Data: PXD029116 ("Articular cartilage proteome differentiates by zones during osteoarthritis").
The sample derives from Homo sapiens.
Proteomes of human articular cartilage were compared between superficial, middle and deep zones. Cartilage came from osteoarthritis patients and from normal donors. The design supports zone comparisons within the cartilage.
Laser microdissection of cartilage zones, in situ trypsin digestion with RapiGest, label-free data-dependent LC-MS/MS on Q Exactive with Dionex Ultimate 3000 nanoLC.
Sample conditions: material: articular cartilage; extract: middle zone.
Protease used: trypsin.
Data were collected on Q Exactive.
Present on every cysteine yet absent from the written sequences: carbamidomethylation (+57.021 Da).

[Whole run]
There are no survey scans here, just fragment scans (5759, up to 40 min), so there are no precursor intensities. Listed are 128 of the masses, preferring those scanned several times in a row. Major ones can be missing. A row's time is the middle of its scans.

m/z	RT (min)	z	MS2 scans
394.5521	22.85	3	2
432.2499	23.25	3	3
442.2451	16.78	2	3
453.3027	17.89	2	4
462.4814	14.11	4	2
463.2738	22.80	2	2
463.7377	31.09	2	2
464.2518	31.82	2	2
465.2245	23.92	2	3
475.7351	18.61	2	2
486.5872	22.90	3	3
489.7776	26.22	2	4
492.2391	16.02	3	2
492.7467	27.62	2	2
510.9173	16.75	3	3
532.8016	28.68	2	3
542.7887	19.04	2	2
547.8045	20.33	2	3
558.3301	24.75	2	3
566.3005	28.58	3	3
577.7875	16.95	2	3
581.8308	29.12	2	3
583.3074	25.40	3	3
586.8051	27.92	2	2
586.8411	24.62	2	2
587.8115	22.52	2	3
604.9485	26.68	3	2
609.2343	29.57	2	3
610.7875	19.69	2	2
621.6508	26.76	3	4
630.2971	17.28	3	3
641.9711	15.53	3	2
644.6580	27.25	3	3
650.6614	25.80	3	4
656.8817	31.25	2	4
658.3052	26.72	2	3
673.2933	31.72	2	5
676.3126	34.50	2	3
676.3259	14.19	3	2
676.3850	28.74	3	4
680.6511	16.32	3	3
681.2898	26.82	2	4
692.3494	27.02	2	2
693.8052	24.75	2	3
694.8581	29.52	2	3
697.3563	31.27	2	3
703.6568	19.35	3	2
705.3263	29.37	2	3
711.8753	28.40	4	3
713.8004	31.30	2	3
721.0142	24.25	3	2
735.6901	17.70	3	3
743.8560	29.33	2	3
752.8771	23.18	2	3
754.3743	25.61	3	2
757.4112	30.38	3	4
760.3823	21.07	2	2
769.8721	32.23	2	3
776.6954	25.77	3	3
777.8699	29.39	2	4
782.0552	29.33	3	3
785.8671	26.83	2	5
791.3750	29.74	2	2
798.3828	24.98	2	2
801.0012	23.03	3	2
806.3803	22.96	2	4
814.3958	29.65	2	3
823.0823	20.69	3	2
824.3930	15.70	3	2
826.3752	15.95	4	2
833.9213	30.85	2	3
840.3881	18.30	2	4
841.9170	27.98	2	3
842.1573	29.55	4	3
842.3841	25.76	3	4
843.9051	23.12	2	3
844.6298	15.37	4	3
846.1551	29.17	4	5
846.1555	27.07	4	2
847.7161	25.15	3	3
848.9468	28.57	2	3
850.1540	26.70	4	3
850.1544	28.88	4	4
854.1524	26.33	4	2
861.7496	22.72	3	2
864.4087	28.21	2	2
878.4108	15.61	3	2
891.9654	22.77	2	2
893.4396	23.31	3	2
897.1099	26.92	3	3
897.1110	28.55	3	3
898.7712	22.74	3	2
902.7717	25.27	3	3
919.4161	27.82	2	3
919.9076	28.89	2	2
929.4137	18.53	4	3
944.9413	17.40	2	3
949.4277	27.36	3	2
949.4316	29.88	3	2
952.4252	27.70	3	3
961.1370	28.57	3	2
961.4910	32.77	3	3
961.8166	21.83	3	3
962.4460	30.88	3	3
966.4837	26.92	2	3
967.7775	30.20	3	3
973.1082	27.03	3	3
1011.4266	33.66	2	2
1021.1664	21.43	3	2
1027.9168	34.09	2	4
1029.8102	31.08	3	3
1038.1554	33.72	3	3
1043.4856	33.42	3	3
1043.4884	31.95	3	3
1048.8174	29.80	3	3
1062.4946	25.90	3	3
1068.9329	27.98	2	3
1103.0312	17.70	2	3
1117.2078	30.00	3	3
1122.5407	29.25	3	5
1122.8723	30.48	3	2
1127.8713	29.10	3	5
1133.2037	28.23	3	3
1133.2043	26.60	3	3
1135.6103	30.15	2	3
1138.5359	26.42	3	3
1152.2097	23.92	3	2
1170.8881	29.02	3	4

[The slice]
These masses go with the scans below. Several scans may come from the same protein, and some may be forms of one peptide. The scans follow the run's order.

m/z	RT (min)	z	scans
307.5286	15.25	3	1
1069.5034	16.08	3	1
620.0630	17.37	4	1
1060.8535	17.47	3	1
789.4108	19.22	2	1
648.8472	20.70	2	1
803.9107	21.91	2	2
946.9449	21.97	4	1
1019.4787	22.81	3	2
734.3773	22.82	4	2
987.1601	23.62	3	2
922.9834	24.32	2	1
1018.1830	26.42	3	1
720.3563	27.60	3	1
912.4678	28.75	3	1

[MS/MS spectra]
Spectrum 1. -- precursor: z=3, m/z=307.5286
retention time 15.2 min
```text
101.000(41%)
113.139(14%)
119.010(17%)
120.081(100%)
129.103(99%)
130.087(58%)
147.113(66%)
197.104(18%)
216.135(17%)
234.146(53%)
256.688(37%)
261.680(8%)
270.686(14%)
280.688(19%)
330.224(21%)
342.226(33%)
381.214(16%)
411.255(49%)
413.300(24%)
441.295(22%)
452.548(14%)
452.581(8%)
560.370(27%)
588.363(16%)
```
Marked peaks: 147.113 is y1, 234.146 is y2, 381.214 is y3, 411.255 is y7(2+), 441.295 is b4, 270.686 is b5(2+), 130.087 is y1-NH3, 216.135 is y2-H2O, 261.680 is b5-H2O(2+), 129.103 is a2, 413.300 is a4, 342.226 is internal GRK, 120.081 is immonium F
Proposed peptide: VGRKVFSK
Match probability: 0.99
Competing matches: -

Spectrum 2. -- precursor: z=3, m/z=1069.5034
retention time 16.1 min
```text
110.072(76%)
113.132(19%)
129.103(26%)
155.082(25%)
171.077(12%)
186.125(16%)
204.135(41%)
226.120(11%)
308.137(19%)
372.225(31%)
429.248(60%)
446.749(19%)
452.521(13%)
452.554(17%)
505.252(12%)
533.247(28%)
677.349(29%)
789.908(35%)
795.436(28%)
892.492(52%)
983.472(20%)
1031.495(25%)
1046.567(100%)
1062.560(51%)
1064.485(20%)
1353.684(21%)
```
Marked peaks: 204.135 is y2, 372.225 is y4, 429.248 is y5, 795.436 is y9, 892.492 is y10, 446.749 is y10(2+), 1046.567 is y12, 1353.684 is y15, 677.349 is y15(2+), 789.908 is y18(2+), 129.103 is y1-H2O, 186.125 is y2-H2O, 155.082 is internal PG, 171.077 is internal P(+15.99)G, 226.120 is internal GAP, 308.137 is internal P(+15.99)GH, 533.247 is internal PGAP(+15.99)GH, 110.072 is immonium H
Proposed peptide: DGSP(+15.99)GGKGDRGENGSP(+15.99)GAPGAP(+15.99)GHPGPP(+15.99)GPVGPAGK
Match probability: 0.15
Competing matches: DGSP(+15.99)GGKGDRGENGSP(+15.99)GAPGAPGHP(+15.99)GPP(+15.99)GPVGPAGK - 0.15

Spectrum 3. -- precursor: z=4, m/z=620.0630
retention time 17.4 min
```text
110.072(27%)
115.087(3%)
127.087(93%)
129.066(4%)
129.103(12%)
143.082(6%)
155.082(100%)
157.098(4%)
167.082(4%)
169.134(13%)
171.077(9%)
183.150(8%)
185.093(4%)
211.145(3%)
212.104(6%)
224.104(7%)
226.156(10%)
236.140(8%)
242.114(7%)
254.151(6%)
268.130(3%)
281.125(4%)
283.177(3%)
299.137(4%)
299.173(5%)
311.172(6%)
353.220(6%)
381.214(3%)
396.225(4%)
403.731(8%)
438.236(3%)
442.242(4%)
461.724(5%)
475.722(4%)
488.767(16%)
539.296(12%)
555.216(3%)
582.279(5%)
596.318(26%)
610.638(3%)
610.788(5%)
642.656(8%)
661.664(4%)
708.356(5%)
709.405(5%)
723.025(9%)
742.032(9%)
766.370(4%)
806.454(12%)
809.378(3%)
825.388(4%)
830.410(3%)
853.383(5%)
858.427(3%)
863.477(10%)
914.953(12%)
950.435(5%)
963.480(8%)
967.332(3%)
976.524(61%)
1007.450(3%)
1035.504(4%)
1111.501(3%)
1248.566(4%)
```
Marked peaks: 442.242 is y4, 539.296 is y5, 596.318 is y6, 709.405 is y7, 806.454 is y8, 403.731 is y8(2+), 863.477 is y9, 976.524 is y10, 488.767 is y10(2+), 708.356 is y15(2+), 858.427 is y18(2+), 914.953 is y19(2+), 963.480 is y20(2+), 642.656 is y20(3+), 661.664 is y21(3+), 1035.504 is y22(2+), 723.025 is y23(3+), 742.032 is y24(3+), 155.082 is b2, 254.151 is b3, 311.172 is b4, 236.140 is b3-H2O, 127.087 is a2, 226.156 is a3, 283.177 is a4, 129.103 is internal VG-CO, 143.082 is internal P(+15.99)G-CO, 157.098 is internal VG, 167.082 is internal PS-H2O, 171.077 is internal P(+15.99)G, 183.150 is internal PI-CO, 185.093 is internal PS, 211.145 is internal PI, 224.104 is internal GPS-H2O, 242.114 is internal GPS, 268.130 is internal GPP(+15.99), 299.137 is internal GPSG, 299.173 is internal P(+15.99)GK, 381.214 is internal P(+15.99)GPI, 396.225 is internal PP(+15.99)GK, 438.236 is internal PVGPS, 110.072 is immonium H
Proposed peptide: GPVGPSGPP(+15.99)GKDGTSGHP(+15.99)GPIGPP(+15.99)GPR
Match probability: 0.70
Competing matches: -

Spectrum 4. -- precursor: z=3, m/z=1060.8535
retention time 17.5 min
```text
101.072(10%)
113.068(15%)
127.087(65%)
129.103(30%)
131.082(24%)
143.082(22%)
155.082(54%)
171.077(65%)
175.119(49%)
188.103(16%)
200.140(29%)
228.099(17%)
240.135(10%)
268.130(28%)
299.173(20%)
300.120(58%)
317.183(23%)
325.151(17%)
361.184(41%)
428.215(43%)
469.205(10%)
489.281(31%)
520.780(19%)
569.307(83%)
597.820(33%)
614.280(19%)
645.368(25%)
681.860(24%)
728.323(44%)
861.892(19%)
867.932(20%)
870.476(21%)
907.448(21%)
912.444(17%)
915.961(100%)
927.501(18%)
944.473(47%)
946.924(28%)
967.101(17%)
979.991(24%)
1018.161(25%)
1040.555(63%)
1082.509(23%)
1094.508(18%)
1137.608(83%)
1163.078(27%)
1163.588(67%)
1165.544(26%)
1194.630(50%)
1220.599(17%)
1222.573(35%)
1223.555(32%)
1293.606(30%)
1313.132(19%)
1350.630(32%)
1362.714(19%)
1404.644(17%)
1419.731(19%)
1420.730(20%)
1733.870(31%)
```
Marked peaks: 175.119 is y1, 361.184 is y3, 489.281 is y4, 645.368 is y6, 870.476 is y8, 927.501 is y9, 1040.555 is y10, 520.780 is y10(2+), 1137.608 is y11, 569.307 is y11(2+), 1194.630 is y12, 597.820 is y12(2+), 1362.714 is y14, 681.860 is y14(2+), 1419.731 is y15, 1733.870 is y19, 915.961 is y20(2+), 944.473 is y21(2+), 979.991 is y22(2+), 1163.078 is y26(2+), 1313.132 is y30(2+), 1018.161 is y34(3+), 1222.573 is b14, 1293.606 is b15, 1350.630 is b16, 907.448 is y20-NH3(2+), 101.072 is a2, 127.087 is internal GP-CO, 143.082 is internal P(+15.99)G-CO, 155.082 is internal GP, 171.077 is internal P(+15.99)G, 228.099 is internal P(+15.99)GG, 268.130 is internal GPP(+15.99), 300.120 is internal P(+15.99)GE, 325.151 is internal GGPP(+15.99), 428.215 is internal P(+15.99)GEK, 469.205 is internal PP(+15.99)GGSG, 614.280 is internal P(+15.99)GEKGE, 1163.588 is y26(2+) M+1, 1420.730 is y15 M+1
Proposed peptide: GAP(+15.99)GEKGEGGPP(+15.99)GVAGPP(+15.99)GGSGPAGPP(+15.99)GPQGVKGER
Match probability: 0.35
Competing matches: -

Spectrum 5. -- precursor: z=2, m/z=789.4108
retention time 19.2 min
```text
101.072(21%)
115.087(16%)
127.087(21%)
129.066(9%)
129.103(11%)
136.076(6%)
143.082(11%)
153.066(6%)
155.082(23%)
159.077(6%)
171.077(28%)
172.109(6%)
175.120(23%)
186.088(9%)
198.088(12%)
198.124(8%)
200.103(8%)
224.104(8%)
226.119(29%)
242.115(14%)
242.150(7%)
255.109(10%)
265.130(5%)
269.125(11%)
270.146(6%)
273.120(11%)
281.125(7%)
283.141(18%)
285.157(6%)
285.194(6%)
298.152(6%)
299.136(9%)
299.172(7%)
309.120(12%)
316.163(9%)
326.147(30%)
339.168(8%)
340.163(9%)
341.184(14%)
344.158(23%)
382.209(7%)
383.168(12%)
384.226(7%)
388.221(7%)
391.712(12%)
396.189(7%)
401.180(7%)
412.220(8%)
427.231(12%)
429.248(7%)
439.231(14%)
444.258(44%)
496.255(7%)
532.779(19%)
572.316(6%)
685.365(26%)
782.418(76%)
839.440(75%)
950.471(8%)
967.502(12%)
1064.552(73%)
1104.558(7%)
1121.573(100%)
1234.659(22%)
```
Marked peaks: 175.120 is y1, 444.258 is y4, 572.316 is y6, 685.365 is y7, 782.418 is y8, 839.440 is y9, 967.502 is y10, 1064.552 is y11, 532.779 is y11(2+), 1121.573 is y12, 1234.659 is y13, 273.120 is b4, 344.158 is b5, 427.231 is y4-NH3, 950.471 is y10-NH3, 198.088 is b3-H2O, 255.109 is b4-H2O, 326.147 is b5-H2O, 439.231 is b6-H2O, 496.255 is b7-H2O, 316.163 is a5, 127.087 is internal GP-CO, 129.066 is internal AG, 143.082 is internal P(+15.99)G-CO, 155.082 is internal GP, 159.077 is internal SA, 171.077 is internal P(+15.99)G, 186.088 is internal QG, 198.124 is internal PQ-CO, 200.103 is internal AGA, 226.119 is internal PQ, 242.115 is internal P(+15.99)GA, 242.150 is internal GAL, 270.146 is internal P(+15.99)GV, 283.141 is internal GPQ, 299.136 is internal GAP(+15.99)G, 299.172 is internal GALG, 339.168 is internal PP(+15.99)GA, 340.163 is internal GPQG, 341.184 is internal AP(+15.99)GV, 396.189 is internal QGPP(+15.99), 101.072 is immonium Q
Proposed peptide: GSAGALGPQGPP(+15.99)GAP(+15.99)GVR
Match probability: 0.75
Competing matches: -

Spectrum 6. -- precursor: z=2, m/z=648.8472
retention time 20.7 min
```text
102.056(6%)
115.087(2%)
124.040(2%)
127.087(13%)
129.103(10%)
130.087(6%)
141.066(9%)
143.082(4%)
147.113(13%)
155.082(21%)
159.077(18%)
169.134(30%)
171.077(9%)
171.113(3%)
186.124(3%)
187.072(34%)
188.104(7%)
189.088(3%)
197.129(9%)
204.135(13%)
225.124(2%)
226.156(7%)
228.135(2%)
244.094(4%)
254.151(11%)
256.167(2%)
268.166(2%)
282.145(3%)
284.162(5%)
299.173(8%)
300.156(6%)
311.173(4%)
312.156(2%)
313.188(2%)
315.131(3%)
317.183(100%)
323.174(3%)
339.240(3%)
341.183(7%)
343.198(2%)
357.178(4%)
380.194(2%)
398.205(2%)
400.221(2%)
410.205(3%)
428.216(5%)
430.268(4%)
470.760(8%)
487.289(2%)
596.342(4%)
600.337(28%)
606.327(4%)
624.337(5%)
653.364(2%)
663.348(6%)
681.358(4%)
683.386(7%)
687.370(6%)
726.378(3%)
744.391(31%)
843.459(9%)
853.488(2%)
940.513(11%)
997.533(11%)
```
Marked peaks: 147.113 is y1, 204.135 is y2, 317.183 is y3, 430.268 is y4, 487.289 is y5, 600.337 is y6, 687.370 is y7, 744.391 is y8, 843.459 is y9, 940.513 is y10, 470.760 is y10(2+), 997.533 is y11, 187.072 is b2, 300.156 is b3, 357.178 is b4, 129.103 is y1-H2O, 130.087 is y1-NH3, 186.124 is y2-H2O, 299.173 is y3-H2O, 726.378 is y8-H2O, 282.145 is b3-H2O, 159.077 is a2, 127.087 is internal GP-CO, 143.082 is internal P(+15.99)G-CO, 155.082 is internal GP, 169.134 is internal PV-CO, 171.077 is internal P(+15.99)G, 171.113 is internal LG, 197.129 is internal PV, 254.151 is internal GPV, 268.166 is internal LGP, 284.162 is internal P(+15.99)GL, 311.173 is internal GPVG, 315.131 is internal GSP(+15.99)G, 341.183 is internal PVGS, 102.056 is immonium E
Proposed peptide: GELGPVGSP(+15.99)GLP(+15.99)GK
Match probability: 0.90
Competing matches: -

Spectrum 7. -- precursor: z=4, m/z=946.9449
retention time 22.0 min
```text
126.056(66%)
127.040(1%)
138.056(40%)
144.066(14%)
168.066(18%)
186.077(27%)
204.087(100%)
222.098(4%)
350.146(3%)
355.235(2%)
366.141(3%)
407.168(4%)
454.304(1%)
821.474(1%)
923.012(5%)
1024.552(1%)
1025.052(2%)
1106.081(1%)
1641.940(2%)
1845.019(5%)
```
Marked peaks: no ion series assigned
Proposed peptide: unknown

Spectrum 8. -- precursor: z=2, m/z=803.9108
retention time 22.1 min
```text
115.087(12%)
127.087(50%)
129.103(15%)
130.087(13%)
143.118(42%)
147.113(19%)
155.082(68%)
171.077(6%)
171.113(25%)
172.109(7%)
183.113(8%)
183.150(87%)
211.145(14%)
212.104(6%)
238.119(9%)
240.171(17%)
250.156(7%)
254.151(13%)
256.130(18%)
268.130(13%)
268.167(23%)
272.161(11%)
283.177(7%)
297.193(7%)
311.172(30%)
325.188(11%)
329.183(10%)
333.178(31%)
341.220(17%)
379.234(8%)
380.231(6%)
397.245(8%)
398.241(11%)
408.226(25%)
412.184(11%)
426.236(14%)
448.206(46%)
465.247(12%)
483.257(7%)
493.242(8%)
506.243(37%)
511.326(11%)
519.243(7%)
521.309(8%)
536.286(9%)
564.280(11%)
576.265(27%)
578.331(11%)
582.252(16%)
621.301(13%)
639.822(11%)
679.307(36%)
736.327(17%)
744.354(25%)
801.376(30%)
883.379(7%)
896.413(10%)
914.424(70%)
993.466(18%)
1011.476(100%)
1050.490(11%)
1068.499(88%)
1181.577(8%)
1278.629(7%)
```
Marked peaks: no ion series assigned
Proposed peptide: not identified

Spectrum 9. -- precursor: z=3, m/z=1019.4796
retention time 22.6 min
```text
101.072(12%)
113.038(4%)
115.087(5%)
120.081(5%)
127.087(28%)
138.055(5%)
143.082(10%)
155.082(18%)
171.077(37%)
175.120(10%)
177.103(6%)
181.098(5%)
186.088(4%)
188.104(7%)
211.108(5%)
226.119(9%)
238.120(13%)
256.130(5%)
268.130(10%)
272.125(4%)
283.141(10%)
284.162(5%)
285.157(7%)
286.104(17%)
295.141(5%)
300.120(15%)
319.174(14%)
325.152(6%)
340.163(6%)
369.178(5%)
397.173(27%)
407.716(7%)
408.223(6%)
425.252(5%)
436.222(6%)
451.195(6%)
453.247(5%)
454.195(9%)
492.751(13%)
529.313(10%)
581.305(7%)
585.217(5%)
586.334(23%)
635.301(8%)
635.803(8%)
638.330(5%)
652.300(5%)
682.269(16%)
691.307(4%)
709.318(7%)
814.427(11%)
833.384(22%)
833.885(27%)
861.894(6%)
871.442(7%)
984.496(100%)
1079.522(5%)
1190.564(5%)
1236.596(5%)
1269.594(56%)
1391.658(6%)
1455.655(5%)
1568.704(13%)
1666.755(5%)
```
Marked peaks: 175.120 is y1, 319.174 is y3, 529.313 is y5, 586.334 is y6, 814.427 is y8, 407.716 is y8(2+), 871.442 is y9, 984.496 is y10, 492.751 is y10(2+), 1269.594 is y13, 635.301 is y13(2+), 1455.655 is y15, 1568.704 is y16, 833.384 is y17(2+), 861.894 is y18(2+), 155.082 is b2, 283.141 is b3, 340.163 is b4, 453.247 is b5, 581.305 is b6, 638.330 is b7, 1079.522 is b12, 285.157 is y6-NH3(2+), 691.307 is y14-NH3(2+), 127.087 is a2, 425.252 is a5, 143.082 is internal P(+15.99)G-CO, 171.077 is internal P(+15.99)G, 186.088 is internal QG, 211.108 is internal PP(+15.99), 226.119 is internal PQ, 238.120 is internal GPT-H2O, 256.130 is internal GPT, 268.130 is internal GPP(+15.99), 286.104 is internal P(+15.99)GD, 300.120 is internal P(+15.99)GE, 325.152 is internal GPP(+15.99)G, 369.178 is internal TGPP(+15.99), 397.173 is internal PP(+15.99)GE, 585.217 is internal P(+15.99)GEP(+15.99)GD, 101.072 is immonium Q, 635.803 is y13(2+) M+1, 833.885 is y17(2+) M+1
Proposed peptide: GPQGLQGQQGGAGPTGPP(+15.99)GEP(+15.99)GDP(+15.99)GPMGPIGSR
Match probability: 0.75
Competing matches: -

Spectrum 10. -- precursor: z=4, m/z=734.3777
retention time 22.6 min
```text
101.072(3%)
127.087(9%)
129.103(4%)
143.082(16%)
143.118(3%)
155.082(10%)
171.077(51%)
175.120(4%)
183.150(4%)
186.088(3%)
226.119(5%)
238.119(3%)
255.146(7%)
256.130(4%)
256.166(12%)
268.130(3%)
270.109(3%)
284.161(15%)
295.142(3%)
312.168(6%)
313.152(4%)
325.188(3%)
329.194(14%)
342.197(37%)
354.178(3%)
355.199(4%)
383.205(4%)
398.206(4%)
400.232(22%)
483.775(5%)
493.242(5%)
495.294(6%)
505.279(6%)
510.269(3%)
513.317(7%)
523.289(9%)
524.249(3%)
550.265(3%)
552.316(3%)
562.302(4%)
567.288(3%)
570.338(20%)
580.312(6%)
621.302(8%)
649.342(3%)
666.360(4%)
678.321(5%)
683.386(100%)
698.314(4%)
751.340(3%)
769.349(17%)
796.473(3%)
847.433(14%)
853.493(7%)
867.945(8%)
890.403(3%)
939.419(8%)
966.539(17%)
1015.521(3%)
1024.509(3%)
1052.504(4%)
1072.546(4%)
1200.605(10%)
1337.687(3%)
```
Marked peaks: 175.120 is y1, 329.194 is y3, 400.232 is y4, 513.317 is y5, 570.338 is y6, 683.386 is y7, 342.197 is y7(2+), 796.473 is y8, 853.493 is y9, 966.539 is y10, 483.775 is y10(2+), 1337.687 is y15, 867.945 is y19(2+), 155.082 is b2, 256.130 is b3, 313.152 is b4, 523.289 is b6, 580.312 is b7, 847.433 is b10, 1015.521 is b12, 1072.546 is b13, 1200.605 is b14, 255.146 is y2-NH3, 312.168 is y3-NH3, 383.205 is y4-NH3, 666.360 is y7-NH3, 238.119 is b3-H2O, 295.142 is b4-H2O, 505.279 is b6-H2O, 562.302 is b7-H2O, 127.087 is a2, 495.294 is a6, 552.316 is a7, 143.082 is internal P(+15.99)G-CO, 171.077 is internal P(+15.99)G, 186.088 is internal GQ, 226.119 is internal QP, 268.130 is internal GPP(+15.99), 270.109 is internal PGD, 284.161 is internal P(+15.99)GL, 325.188 is internal GPIG, 354.178 is internal PAGQ, 355.199 is internal AP(+15.99)GL, 398.206 is internal PGDK, 493.242 is internal PP(+15.99)GPAG, 524.249 is internal P(+15.99)GPAGQ, 101.072 is immonium Q
Proposed peptide: GPTGPIGPP(+15.99)GPAGQPGDKGEGGAP(+15.99)GLP(+15.99)GIAGPR
Match probability: 0.70
Competing matches: -

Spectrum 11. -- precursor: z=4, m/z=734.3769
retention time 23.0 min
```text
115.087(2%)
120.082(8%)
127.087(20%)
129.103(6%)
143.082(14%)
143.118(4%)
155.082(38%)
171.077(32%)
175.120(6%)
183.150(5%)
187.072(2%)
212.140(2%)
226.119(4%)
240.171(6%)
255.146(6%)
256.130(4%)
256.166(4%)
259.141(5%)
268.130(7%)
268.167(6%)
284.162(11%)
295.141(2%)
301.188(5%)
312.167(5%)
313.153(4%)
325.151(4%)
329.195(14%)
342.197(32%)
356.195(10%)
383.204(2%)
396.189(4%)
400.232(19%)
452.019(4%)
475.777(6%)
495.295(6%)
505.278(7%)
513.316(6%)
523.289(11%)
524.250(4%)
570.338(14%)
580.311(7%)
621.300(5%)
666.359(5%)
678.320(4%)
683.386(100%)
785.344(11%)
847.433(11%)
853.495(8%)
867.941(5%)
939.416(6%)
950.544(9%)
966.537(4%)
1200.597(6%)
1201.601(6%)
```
Marked peaks: 175.120 is y1, 329.195 is y3, 400.232 is y4, 513.316 is y5, 570.338 is y6, 683.386 is y7, 342.197 is y7(2+), 853.495 is y9, 950.544 is y10, 475.777 is y10(2+), 867.941 is y19(2+), 155.082 is b2, 256.130 is b3, 313.153 is b4, 523.289 is b6, 580.311 is b7, 847.433 is b10, 1200.597 is b14, 255.146 is y2-NH3, 312.167 is y3-NH3, 383.204 is y4-NH3, 666.359 is y7-NH3, 295.141 is b4-H2O, 505.278 is b6-H2O, 127.087 is a2, 495.295 is a6, 143.082 is internal P(+15.99)G-CO, 171.077 is internal P(+15.99)G, 187.072 is internal GE, 226.119 is internal GPA, 268.130 is internal GPP(+15.99), 268.167 is internal GPI, 284.162 is internal GLP(+15.99), 325.151 is internal GPP(+15.99)G, 396.189 is internal P(+15.99)GPAG, 524.250 is internal P(+15.99)GPAGQ, 1201.601 is b14 M+1
Proposed peptide: GPTGPIGPP(+15.99)GPAGQP(+15.99)GDKGEGGAPGLP(+15.99)GIAGPR
Match probability: 0.35
Competing matches: -

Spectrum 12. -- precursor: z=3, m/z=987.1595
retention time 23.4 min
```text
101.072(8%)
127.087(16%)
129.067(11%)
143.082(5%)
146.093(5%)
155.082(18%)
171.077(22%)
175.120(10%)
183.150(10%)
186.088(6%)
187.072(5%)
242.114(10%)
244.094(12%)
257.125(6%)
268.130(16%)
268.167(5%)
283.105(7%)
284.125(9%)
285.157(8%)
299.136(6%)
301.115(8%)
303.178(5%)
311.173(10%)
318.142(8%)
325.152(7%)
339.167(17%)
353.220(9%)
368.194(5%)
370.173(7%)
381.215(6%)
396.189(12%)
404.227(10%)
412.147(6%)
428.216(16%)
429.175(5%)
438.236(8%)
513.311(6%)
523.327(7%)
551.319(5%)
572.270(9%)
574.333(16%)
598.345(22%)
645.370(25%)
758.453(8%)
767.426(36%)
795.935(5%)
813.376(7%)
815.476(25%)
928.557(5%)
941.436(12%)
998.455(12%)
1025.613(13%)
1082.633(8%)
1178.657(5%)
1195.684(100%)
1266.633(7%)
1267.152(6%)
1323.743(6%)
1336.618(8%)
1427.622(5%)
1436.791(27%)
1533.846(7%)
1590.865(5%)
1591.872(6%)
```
Marked peaks: 175.120 is y1, 303.178 is y3, 404.227 is y4, 574.333 is y6, 645.370 is y7, 758.453 is y8, 815.476 is y9, 928.557 is y10, 1025.613 is y11, 513.311 is y11(2+), 1082.633 is y12, 1195.684 is y13, 598.345 is y13(2+), 1323.743 is y15, 1436.791 is y16, 1533.846 is y17, 767.426 is y17(2+), 1590.865 is y18, 795.935 is y18(2+), 244.094 is b3, 301.115 is b4, 429.175 is b5, 1178.657 is y13-NH3, 283.105 is b4-H2O, 412.147 is b5-NH3, 127.087 is internal GP-CO, 129.067 is internal AG, 143.082 is internal P(+15.99)G-CO, 155.082 is internal GP, 171.077 is internal P(+15.99)G, 186.088 is internal GQ, 187.072 is internal DA, 242.114 is internal QP(+15.99), 257.125 is internal AGQ, 268.130 is internal GPP(+15.99), 268.167 is internal GPL, 299.136 is internal GQP(+15.99), 325.152 is internal GPP(+15.99)G, 339.167 is internal PP(+15.99)GA, 370.173 is internal AGQP(+15.99), 381.215 is internal P(+15.99)GPL, 396.189 is internal QGPP(+15.99), 428.216 is internal P(+15.99)GEK, 438.236 is internal P(+15.99)GPLG, 551.319 is internal P(+15.99)GPLGI, 572.270 is internal P(+15.99)GEKGS, 101.072 is immonium Q, 1591.872 is y18 M+1
Proposed peptide: GDAGQP(+15.99)GEKGSP(+15.99)GAQGPP(+15.99)GAP(+15.99)GPLGIAGITGAR
Match probability: 0.40
Competing matches: -

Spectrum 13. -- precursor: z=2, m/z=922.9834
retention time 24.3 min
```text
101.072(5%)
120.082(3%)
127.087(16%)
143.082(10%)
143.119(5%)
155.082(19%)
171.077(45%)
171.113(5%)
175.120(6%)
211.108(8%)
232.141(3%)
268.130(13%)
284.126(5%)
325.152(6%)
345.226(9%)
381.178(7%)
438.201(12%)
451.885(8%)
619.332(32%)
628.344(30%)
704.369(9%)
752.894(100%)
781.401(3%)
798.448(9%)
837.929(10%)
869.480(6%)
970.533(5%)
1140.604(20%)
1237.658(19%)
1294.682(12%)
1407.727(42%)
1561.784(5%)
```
Marked peaks: 175.120 is y1, 232.141 is y2, 345.226 is y3, 628.344 is y6, 798.448 is y8, 869.480 is y9, 970.533 is y10, 1140.604 is y12, 1237.658 is y13, 619.332 is y13(2+), 1294.682 is y14, 1407.727 is y15, 704.369 is y15(2+), 752.894 is y16(2+), 781.401 is y17(2+), 837.929 is y18(2+), 171.113 is b2, 143.119 is a2, 127.087 is internal GP-CO, 143.082 is internal P(+15.99)G-CO, 155.082 is internal GP, 171.077 is internal P(+15.99)G, 211.108 is internal PP(+15.99), 268.130 is internal P(+15.99)GP, 284.126 is internal PGE, 325.152 is internal GPP(+15.99)G, 381.178 is internal P(+15.99)GPP(+15.99), 438.201 is internal P(+15.99)GPP(+15.99)G
Proposed peptide: GIP(+15.99)GPP(+15.99)GPP(+15.99)GTAGLPGELGR
Match probability: 0.75
Competing matches: -

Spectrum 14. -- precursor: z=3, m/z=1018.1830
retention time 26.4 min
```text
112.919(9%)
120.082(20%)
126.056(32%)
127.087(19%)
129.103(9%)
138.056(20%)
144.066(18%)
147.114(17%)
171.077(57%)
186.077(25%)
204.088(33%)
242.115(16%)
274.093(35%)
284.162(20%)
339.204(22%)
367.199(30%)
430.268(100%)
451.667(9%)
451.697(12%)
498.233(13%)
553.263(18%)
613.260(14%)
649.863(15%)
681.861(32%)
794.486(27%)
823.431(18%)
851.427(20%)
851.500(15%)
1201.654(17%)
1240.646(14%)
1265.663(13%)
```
Marked peaks: 147.114 is y1, 430.268 is y4, 794.486 is y8, 851.500 is y9, 1265.663 is y13, 681.861 is y14(2+), 284.162 is b3, 851.427 is b9, 129.103 is y1-H2O, 649.863 is y14-CH4SO(2+), 823.431 is a9, 242.115 is internal P(+15.99)GA, 367.199 is internal P(+15.99)GPV, 498.233 is internal P(+15.99)GAAGQ, 553.263 is internal P(+15.99)GPVGE
Proposed peptide: GIP(+15.99)GPVGEQGLP(+15.99)GAAGQDGPP(+15.99)GPM(+15.99)GPPGLP(+15.99)GLK
Match probability: 0.15
Competing matches: GIP(+15.99)GPVGEQGLP(+15.99)GAAGQDGPP(+15.99)GP(+15.99)MGPPGLP(+15.99)GLK - 0.15

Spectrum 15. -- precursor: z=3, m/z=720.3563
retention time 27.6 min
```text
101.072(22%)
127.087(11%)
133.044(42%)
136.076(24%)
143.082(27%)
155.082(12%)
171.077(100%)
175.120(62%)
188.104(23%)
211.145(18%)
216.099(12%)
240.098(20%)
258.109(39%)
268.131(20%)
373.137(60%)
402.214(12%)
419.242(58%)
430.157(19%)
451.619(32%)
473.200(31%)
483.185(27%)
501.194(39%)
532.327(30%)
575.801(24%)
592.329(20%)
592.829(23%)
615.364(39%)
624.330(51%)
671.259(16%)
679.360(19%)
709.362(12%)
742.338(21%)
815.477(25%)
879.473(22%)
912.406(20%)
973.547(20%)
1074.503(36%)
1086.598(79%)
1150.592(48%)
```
Marked peaks: 175.120 is y1, 419.242 is y3, 532.327 is y4, 679.360 is y5, 879.473 is y7, 1150.592 is y10, 575.801 is y10(2+), 624.330 is y11(2+), 709.362 is y13(2+), 742.338 is b9, 912.406 is b11, 402.214 is y3-NH3, 615.364 is y5-CH4SO, 815.477 is y7-CH4SO, 973.547 is y9-CH4SO, 1086.598 is y10-CH4SO, 592.329 is y11-CH4SO(2+), 101.072 is a2, 240.098 is internal P(+15.99)GS-H2O, 258.109 is internal P(+15.99)GS, 268.131 is internal P(+15.99)GP, 373.137 is internal P(+15.99)GSD, 430.157 is internal P(+15.99)GSDG, 501.194 is internal P(+15.99)GSDGA, 592.829 is y11-CH4SO(2+) M+1
Proposed peptide: AGLP(+15.99)GSDGAP(+15.99)GPP(+15.99)GTSLM(+15.99)LPFR
Match probability: 0.35
Competing matches: -

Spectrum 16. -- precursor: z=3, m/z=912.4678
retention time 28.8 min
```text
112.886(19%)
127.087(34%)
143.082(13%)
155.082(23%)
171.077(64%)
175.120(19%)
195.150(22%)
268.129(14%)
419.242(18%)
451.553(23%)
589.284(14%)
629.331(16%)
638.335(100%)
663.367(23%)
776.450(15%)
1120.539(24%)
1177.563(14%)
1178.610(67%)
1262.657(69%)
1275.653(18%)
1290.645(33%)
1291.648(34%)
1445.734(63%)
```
Marked peaks: 175.120 is y1, 419.242 is y3, 663.367 is y5, 776.450 is y6, 1178.610 is y10, 1275.653 is y11, 638.335 is y11(2+), 1445.734 is y13, 171.077 is b2, 1120.539 is b12, 1177.563 is b13, 589.284 is b13(2+), 1290.645 is b14, 629.331 is y11-H2O(2+), 143.082 is a2, 1262.657 is a14, 127.087 is internal PG-CO, 155.082 is internal PG, 268.129 is internal P(+15.99)GP, 1291.648 is b14 M+1
Proposed peptide: GP(+15.99)P(+15.99)GRP(+15.99)GLPGADGLP(+15.99)GPP(+15.99)GTMLMLPFR
Match probability: 0.20
Competing matches: GPP(+15.99)GRP(+15.99)GLP(+15.99)GADGLP(+15.99)GPPGTM(+15.99)LMLPFR - 0.15

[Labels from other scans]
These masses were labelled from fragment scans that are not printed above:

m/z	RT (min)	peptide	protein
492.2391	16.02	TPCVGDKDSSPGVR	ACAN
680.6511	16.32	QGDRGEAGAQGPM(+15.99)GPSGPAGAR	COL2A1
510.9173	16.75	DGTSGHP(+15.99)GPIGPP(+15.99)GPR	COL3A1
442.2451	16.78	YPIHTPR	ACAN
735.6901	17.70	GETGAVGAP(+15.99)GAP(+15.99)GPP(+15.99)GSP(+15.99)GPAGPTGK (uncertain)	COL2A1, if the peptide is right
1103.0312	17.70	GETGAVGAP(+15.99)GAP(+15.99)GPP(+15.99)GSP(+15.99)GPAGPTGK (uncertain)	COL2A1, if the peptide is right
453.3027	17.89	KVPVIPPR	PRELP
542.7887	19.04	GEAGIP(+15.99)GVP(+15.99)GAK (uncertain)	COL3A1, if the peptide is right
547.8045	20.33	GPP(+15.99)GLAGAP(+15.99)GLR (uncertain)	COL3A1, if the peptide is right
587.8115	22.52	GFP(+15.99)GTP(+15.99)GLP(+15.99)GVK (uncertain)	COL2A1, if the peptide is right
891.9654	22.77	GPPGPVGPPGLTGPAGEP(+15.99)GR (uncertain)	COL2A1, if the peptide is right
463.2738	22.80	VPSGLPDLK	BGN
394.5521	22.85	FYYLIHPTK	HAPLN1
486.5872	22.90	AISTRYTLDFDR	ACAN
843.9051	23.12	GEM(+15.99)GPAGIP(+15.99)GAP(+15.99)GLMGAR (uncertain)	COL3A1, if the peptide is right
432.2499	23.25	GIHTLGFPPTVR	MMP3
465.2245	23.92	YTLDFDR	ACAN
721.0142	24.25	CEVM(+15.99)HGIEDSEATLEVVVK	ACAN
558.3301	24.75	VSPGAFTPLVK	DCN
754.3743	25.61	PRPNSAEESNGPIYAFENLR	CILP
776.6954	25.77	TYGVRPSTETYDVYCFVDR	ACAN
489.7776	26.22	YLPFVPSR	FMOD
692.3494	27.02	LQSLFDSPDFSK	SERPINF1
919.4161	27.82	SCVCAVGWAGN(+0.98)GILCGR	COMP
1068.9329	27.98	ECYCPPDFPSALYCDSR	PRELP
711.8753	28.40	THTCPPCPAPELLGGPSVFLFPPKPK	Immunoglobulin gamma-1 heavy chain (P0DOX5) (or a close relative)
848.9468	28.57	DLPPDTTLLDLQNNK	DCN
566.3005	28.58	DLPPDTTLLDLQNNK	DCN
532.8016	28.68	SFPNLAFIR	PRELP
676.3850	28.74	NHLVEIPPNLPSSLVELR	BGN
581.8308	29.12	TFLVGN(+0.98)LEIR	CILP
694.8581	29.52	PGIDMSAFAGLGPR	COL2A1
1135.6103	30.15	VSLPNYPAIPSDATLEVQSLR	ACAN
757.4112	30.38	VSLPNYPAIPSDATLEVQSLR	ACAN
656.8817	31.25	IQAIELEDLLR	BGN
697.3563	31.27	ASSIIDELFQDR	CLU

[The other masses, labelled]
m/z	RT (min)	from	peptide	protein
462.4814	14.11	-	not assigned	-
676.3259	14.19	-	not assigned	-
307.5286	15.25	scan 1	VGRKVFSK	FMOD
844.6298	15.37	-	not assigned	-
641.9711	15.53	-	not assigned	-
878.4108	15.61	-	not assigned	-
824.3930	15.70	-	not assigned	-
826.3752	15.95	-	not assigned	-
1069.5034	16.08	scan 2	DGSP(+15.99)GGKGDRGENGSP(+15.99)GAPGAP(+15.99)GHPGPP(+15.99)GPVGPAGK (only a guess)	COL3A1, if the peptide is right
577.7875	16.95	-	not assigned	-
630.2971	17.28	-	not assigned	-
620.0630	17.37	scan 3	GPVGPSGPP(+15.99)GKDGTSGHP(+15.99)GPIGPP(+15.99)GPR (uncertain)	COL3A1, if the peptide is right
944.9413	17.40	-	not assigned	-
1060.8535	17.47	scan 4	GAP(+15.99)GEKGEGGPP(+15.99)GVAGPP(+15.99)GGSGPAGPP(+15.99)GPQGVKGER (only a guess)	COL3A1, if the peptide is right
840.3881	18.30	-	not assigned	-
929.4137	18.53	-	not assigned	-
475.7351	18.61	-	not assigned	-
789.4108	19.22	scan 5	GSAGALGPQGPP(+15.99)GAP(+15.99)GVR (uncertain)	COL9A3, if the peptide is right
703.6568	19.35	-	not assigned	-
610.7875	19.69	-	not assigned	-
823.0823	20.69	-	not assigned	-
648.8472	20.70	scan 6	GELGPVGSP(+15.99)GLP(+15.99)GK	COL9A1
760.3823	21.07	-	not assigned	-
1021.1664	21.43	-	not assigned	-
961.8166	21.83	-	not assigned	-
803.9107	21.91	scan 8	not assigned	-
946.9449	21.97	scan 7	not assigned	-
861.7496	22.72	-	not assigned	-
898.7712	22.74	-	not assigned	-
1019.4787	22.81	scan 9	GPQGLQGQQGGAGPTGPP(+15.99)GEP(+15.99)GDP(+15.99)GPMGPIGSR (uncertain)	COL5A2, if the peptide is right
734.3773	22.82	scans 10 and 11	GPTGPIGPP(+15.99)GPAGQPGDKGEGGAP(+15.99)GLP(+15.99)GIAGPR (uncertain)	COL3A1, if the peptide is right
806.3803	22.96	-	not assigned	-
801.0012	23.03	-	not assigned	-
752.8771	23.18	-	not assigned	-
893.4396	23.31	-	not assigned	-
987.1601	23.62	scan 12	GDAGQP(+15.99)GEKGSP(+15.99)GAQGPP(+15.99)GAP(+15.99)GPLGIAGITGAR (only a guess)	COL3A1, if the peptide is right
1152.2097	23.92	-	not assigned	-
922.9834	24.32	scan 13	GIP(+15.99)GPP(+15.99)GPP(+15.99)GTAGLPGELGR (uncertain)	COL9A1, if the peptide is right
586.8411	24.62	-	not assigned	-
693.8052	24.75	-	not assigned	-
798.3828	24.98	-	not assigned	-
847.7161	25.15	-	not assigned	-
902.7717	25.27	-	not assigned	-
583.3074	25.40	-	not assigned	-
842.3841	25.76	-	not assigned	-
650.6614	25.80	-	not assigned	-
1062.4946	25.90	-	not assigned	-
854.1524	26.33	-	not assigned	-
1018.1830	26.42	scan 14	GIP(+15.99)GPVGEQGLP(+15.99)GAAGQDGPP(+15.99)GPM(+15.99)GPPGLP(+15.99)GLK (only a guess)	COL11A1, if the peptide is right
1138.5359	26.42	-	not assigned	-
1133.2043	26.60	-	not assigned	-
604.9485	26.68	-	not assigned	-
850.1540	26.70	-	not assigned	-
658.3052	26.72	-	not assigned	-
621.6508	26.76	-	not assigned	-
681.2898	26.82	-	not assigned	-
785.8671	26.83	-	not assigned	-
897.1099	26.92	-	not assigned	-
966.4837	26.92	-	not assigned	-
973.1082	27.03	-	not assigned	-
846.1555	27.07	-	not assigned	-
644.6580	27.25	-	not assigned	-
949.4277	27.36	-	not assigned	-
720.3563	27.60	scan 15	AGLP(+15.99)GSDGAP(+15.99)GPP(+15.99)GTSLM(+15.99)LPFR (only a guess)	COL11A2, if the peptide is right
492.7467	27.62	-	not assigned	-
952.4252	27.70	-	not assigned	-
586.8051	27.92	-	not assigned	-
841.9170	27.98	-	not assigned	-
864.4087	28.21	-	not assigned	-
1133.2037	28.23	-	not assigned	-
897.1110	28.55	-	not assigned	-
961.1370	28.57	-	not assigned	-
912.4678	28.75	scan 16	GP(+15.99)P(+15.99)GRP(+15.99)GLPGADGLP(+15.99)GPP(+15.99)GTMLMLPFR (only a guess)	COL11A1 (or a close relative), if the peptide is right
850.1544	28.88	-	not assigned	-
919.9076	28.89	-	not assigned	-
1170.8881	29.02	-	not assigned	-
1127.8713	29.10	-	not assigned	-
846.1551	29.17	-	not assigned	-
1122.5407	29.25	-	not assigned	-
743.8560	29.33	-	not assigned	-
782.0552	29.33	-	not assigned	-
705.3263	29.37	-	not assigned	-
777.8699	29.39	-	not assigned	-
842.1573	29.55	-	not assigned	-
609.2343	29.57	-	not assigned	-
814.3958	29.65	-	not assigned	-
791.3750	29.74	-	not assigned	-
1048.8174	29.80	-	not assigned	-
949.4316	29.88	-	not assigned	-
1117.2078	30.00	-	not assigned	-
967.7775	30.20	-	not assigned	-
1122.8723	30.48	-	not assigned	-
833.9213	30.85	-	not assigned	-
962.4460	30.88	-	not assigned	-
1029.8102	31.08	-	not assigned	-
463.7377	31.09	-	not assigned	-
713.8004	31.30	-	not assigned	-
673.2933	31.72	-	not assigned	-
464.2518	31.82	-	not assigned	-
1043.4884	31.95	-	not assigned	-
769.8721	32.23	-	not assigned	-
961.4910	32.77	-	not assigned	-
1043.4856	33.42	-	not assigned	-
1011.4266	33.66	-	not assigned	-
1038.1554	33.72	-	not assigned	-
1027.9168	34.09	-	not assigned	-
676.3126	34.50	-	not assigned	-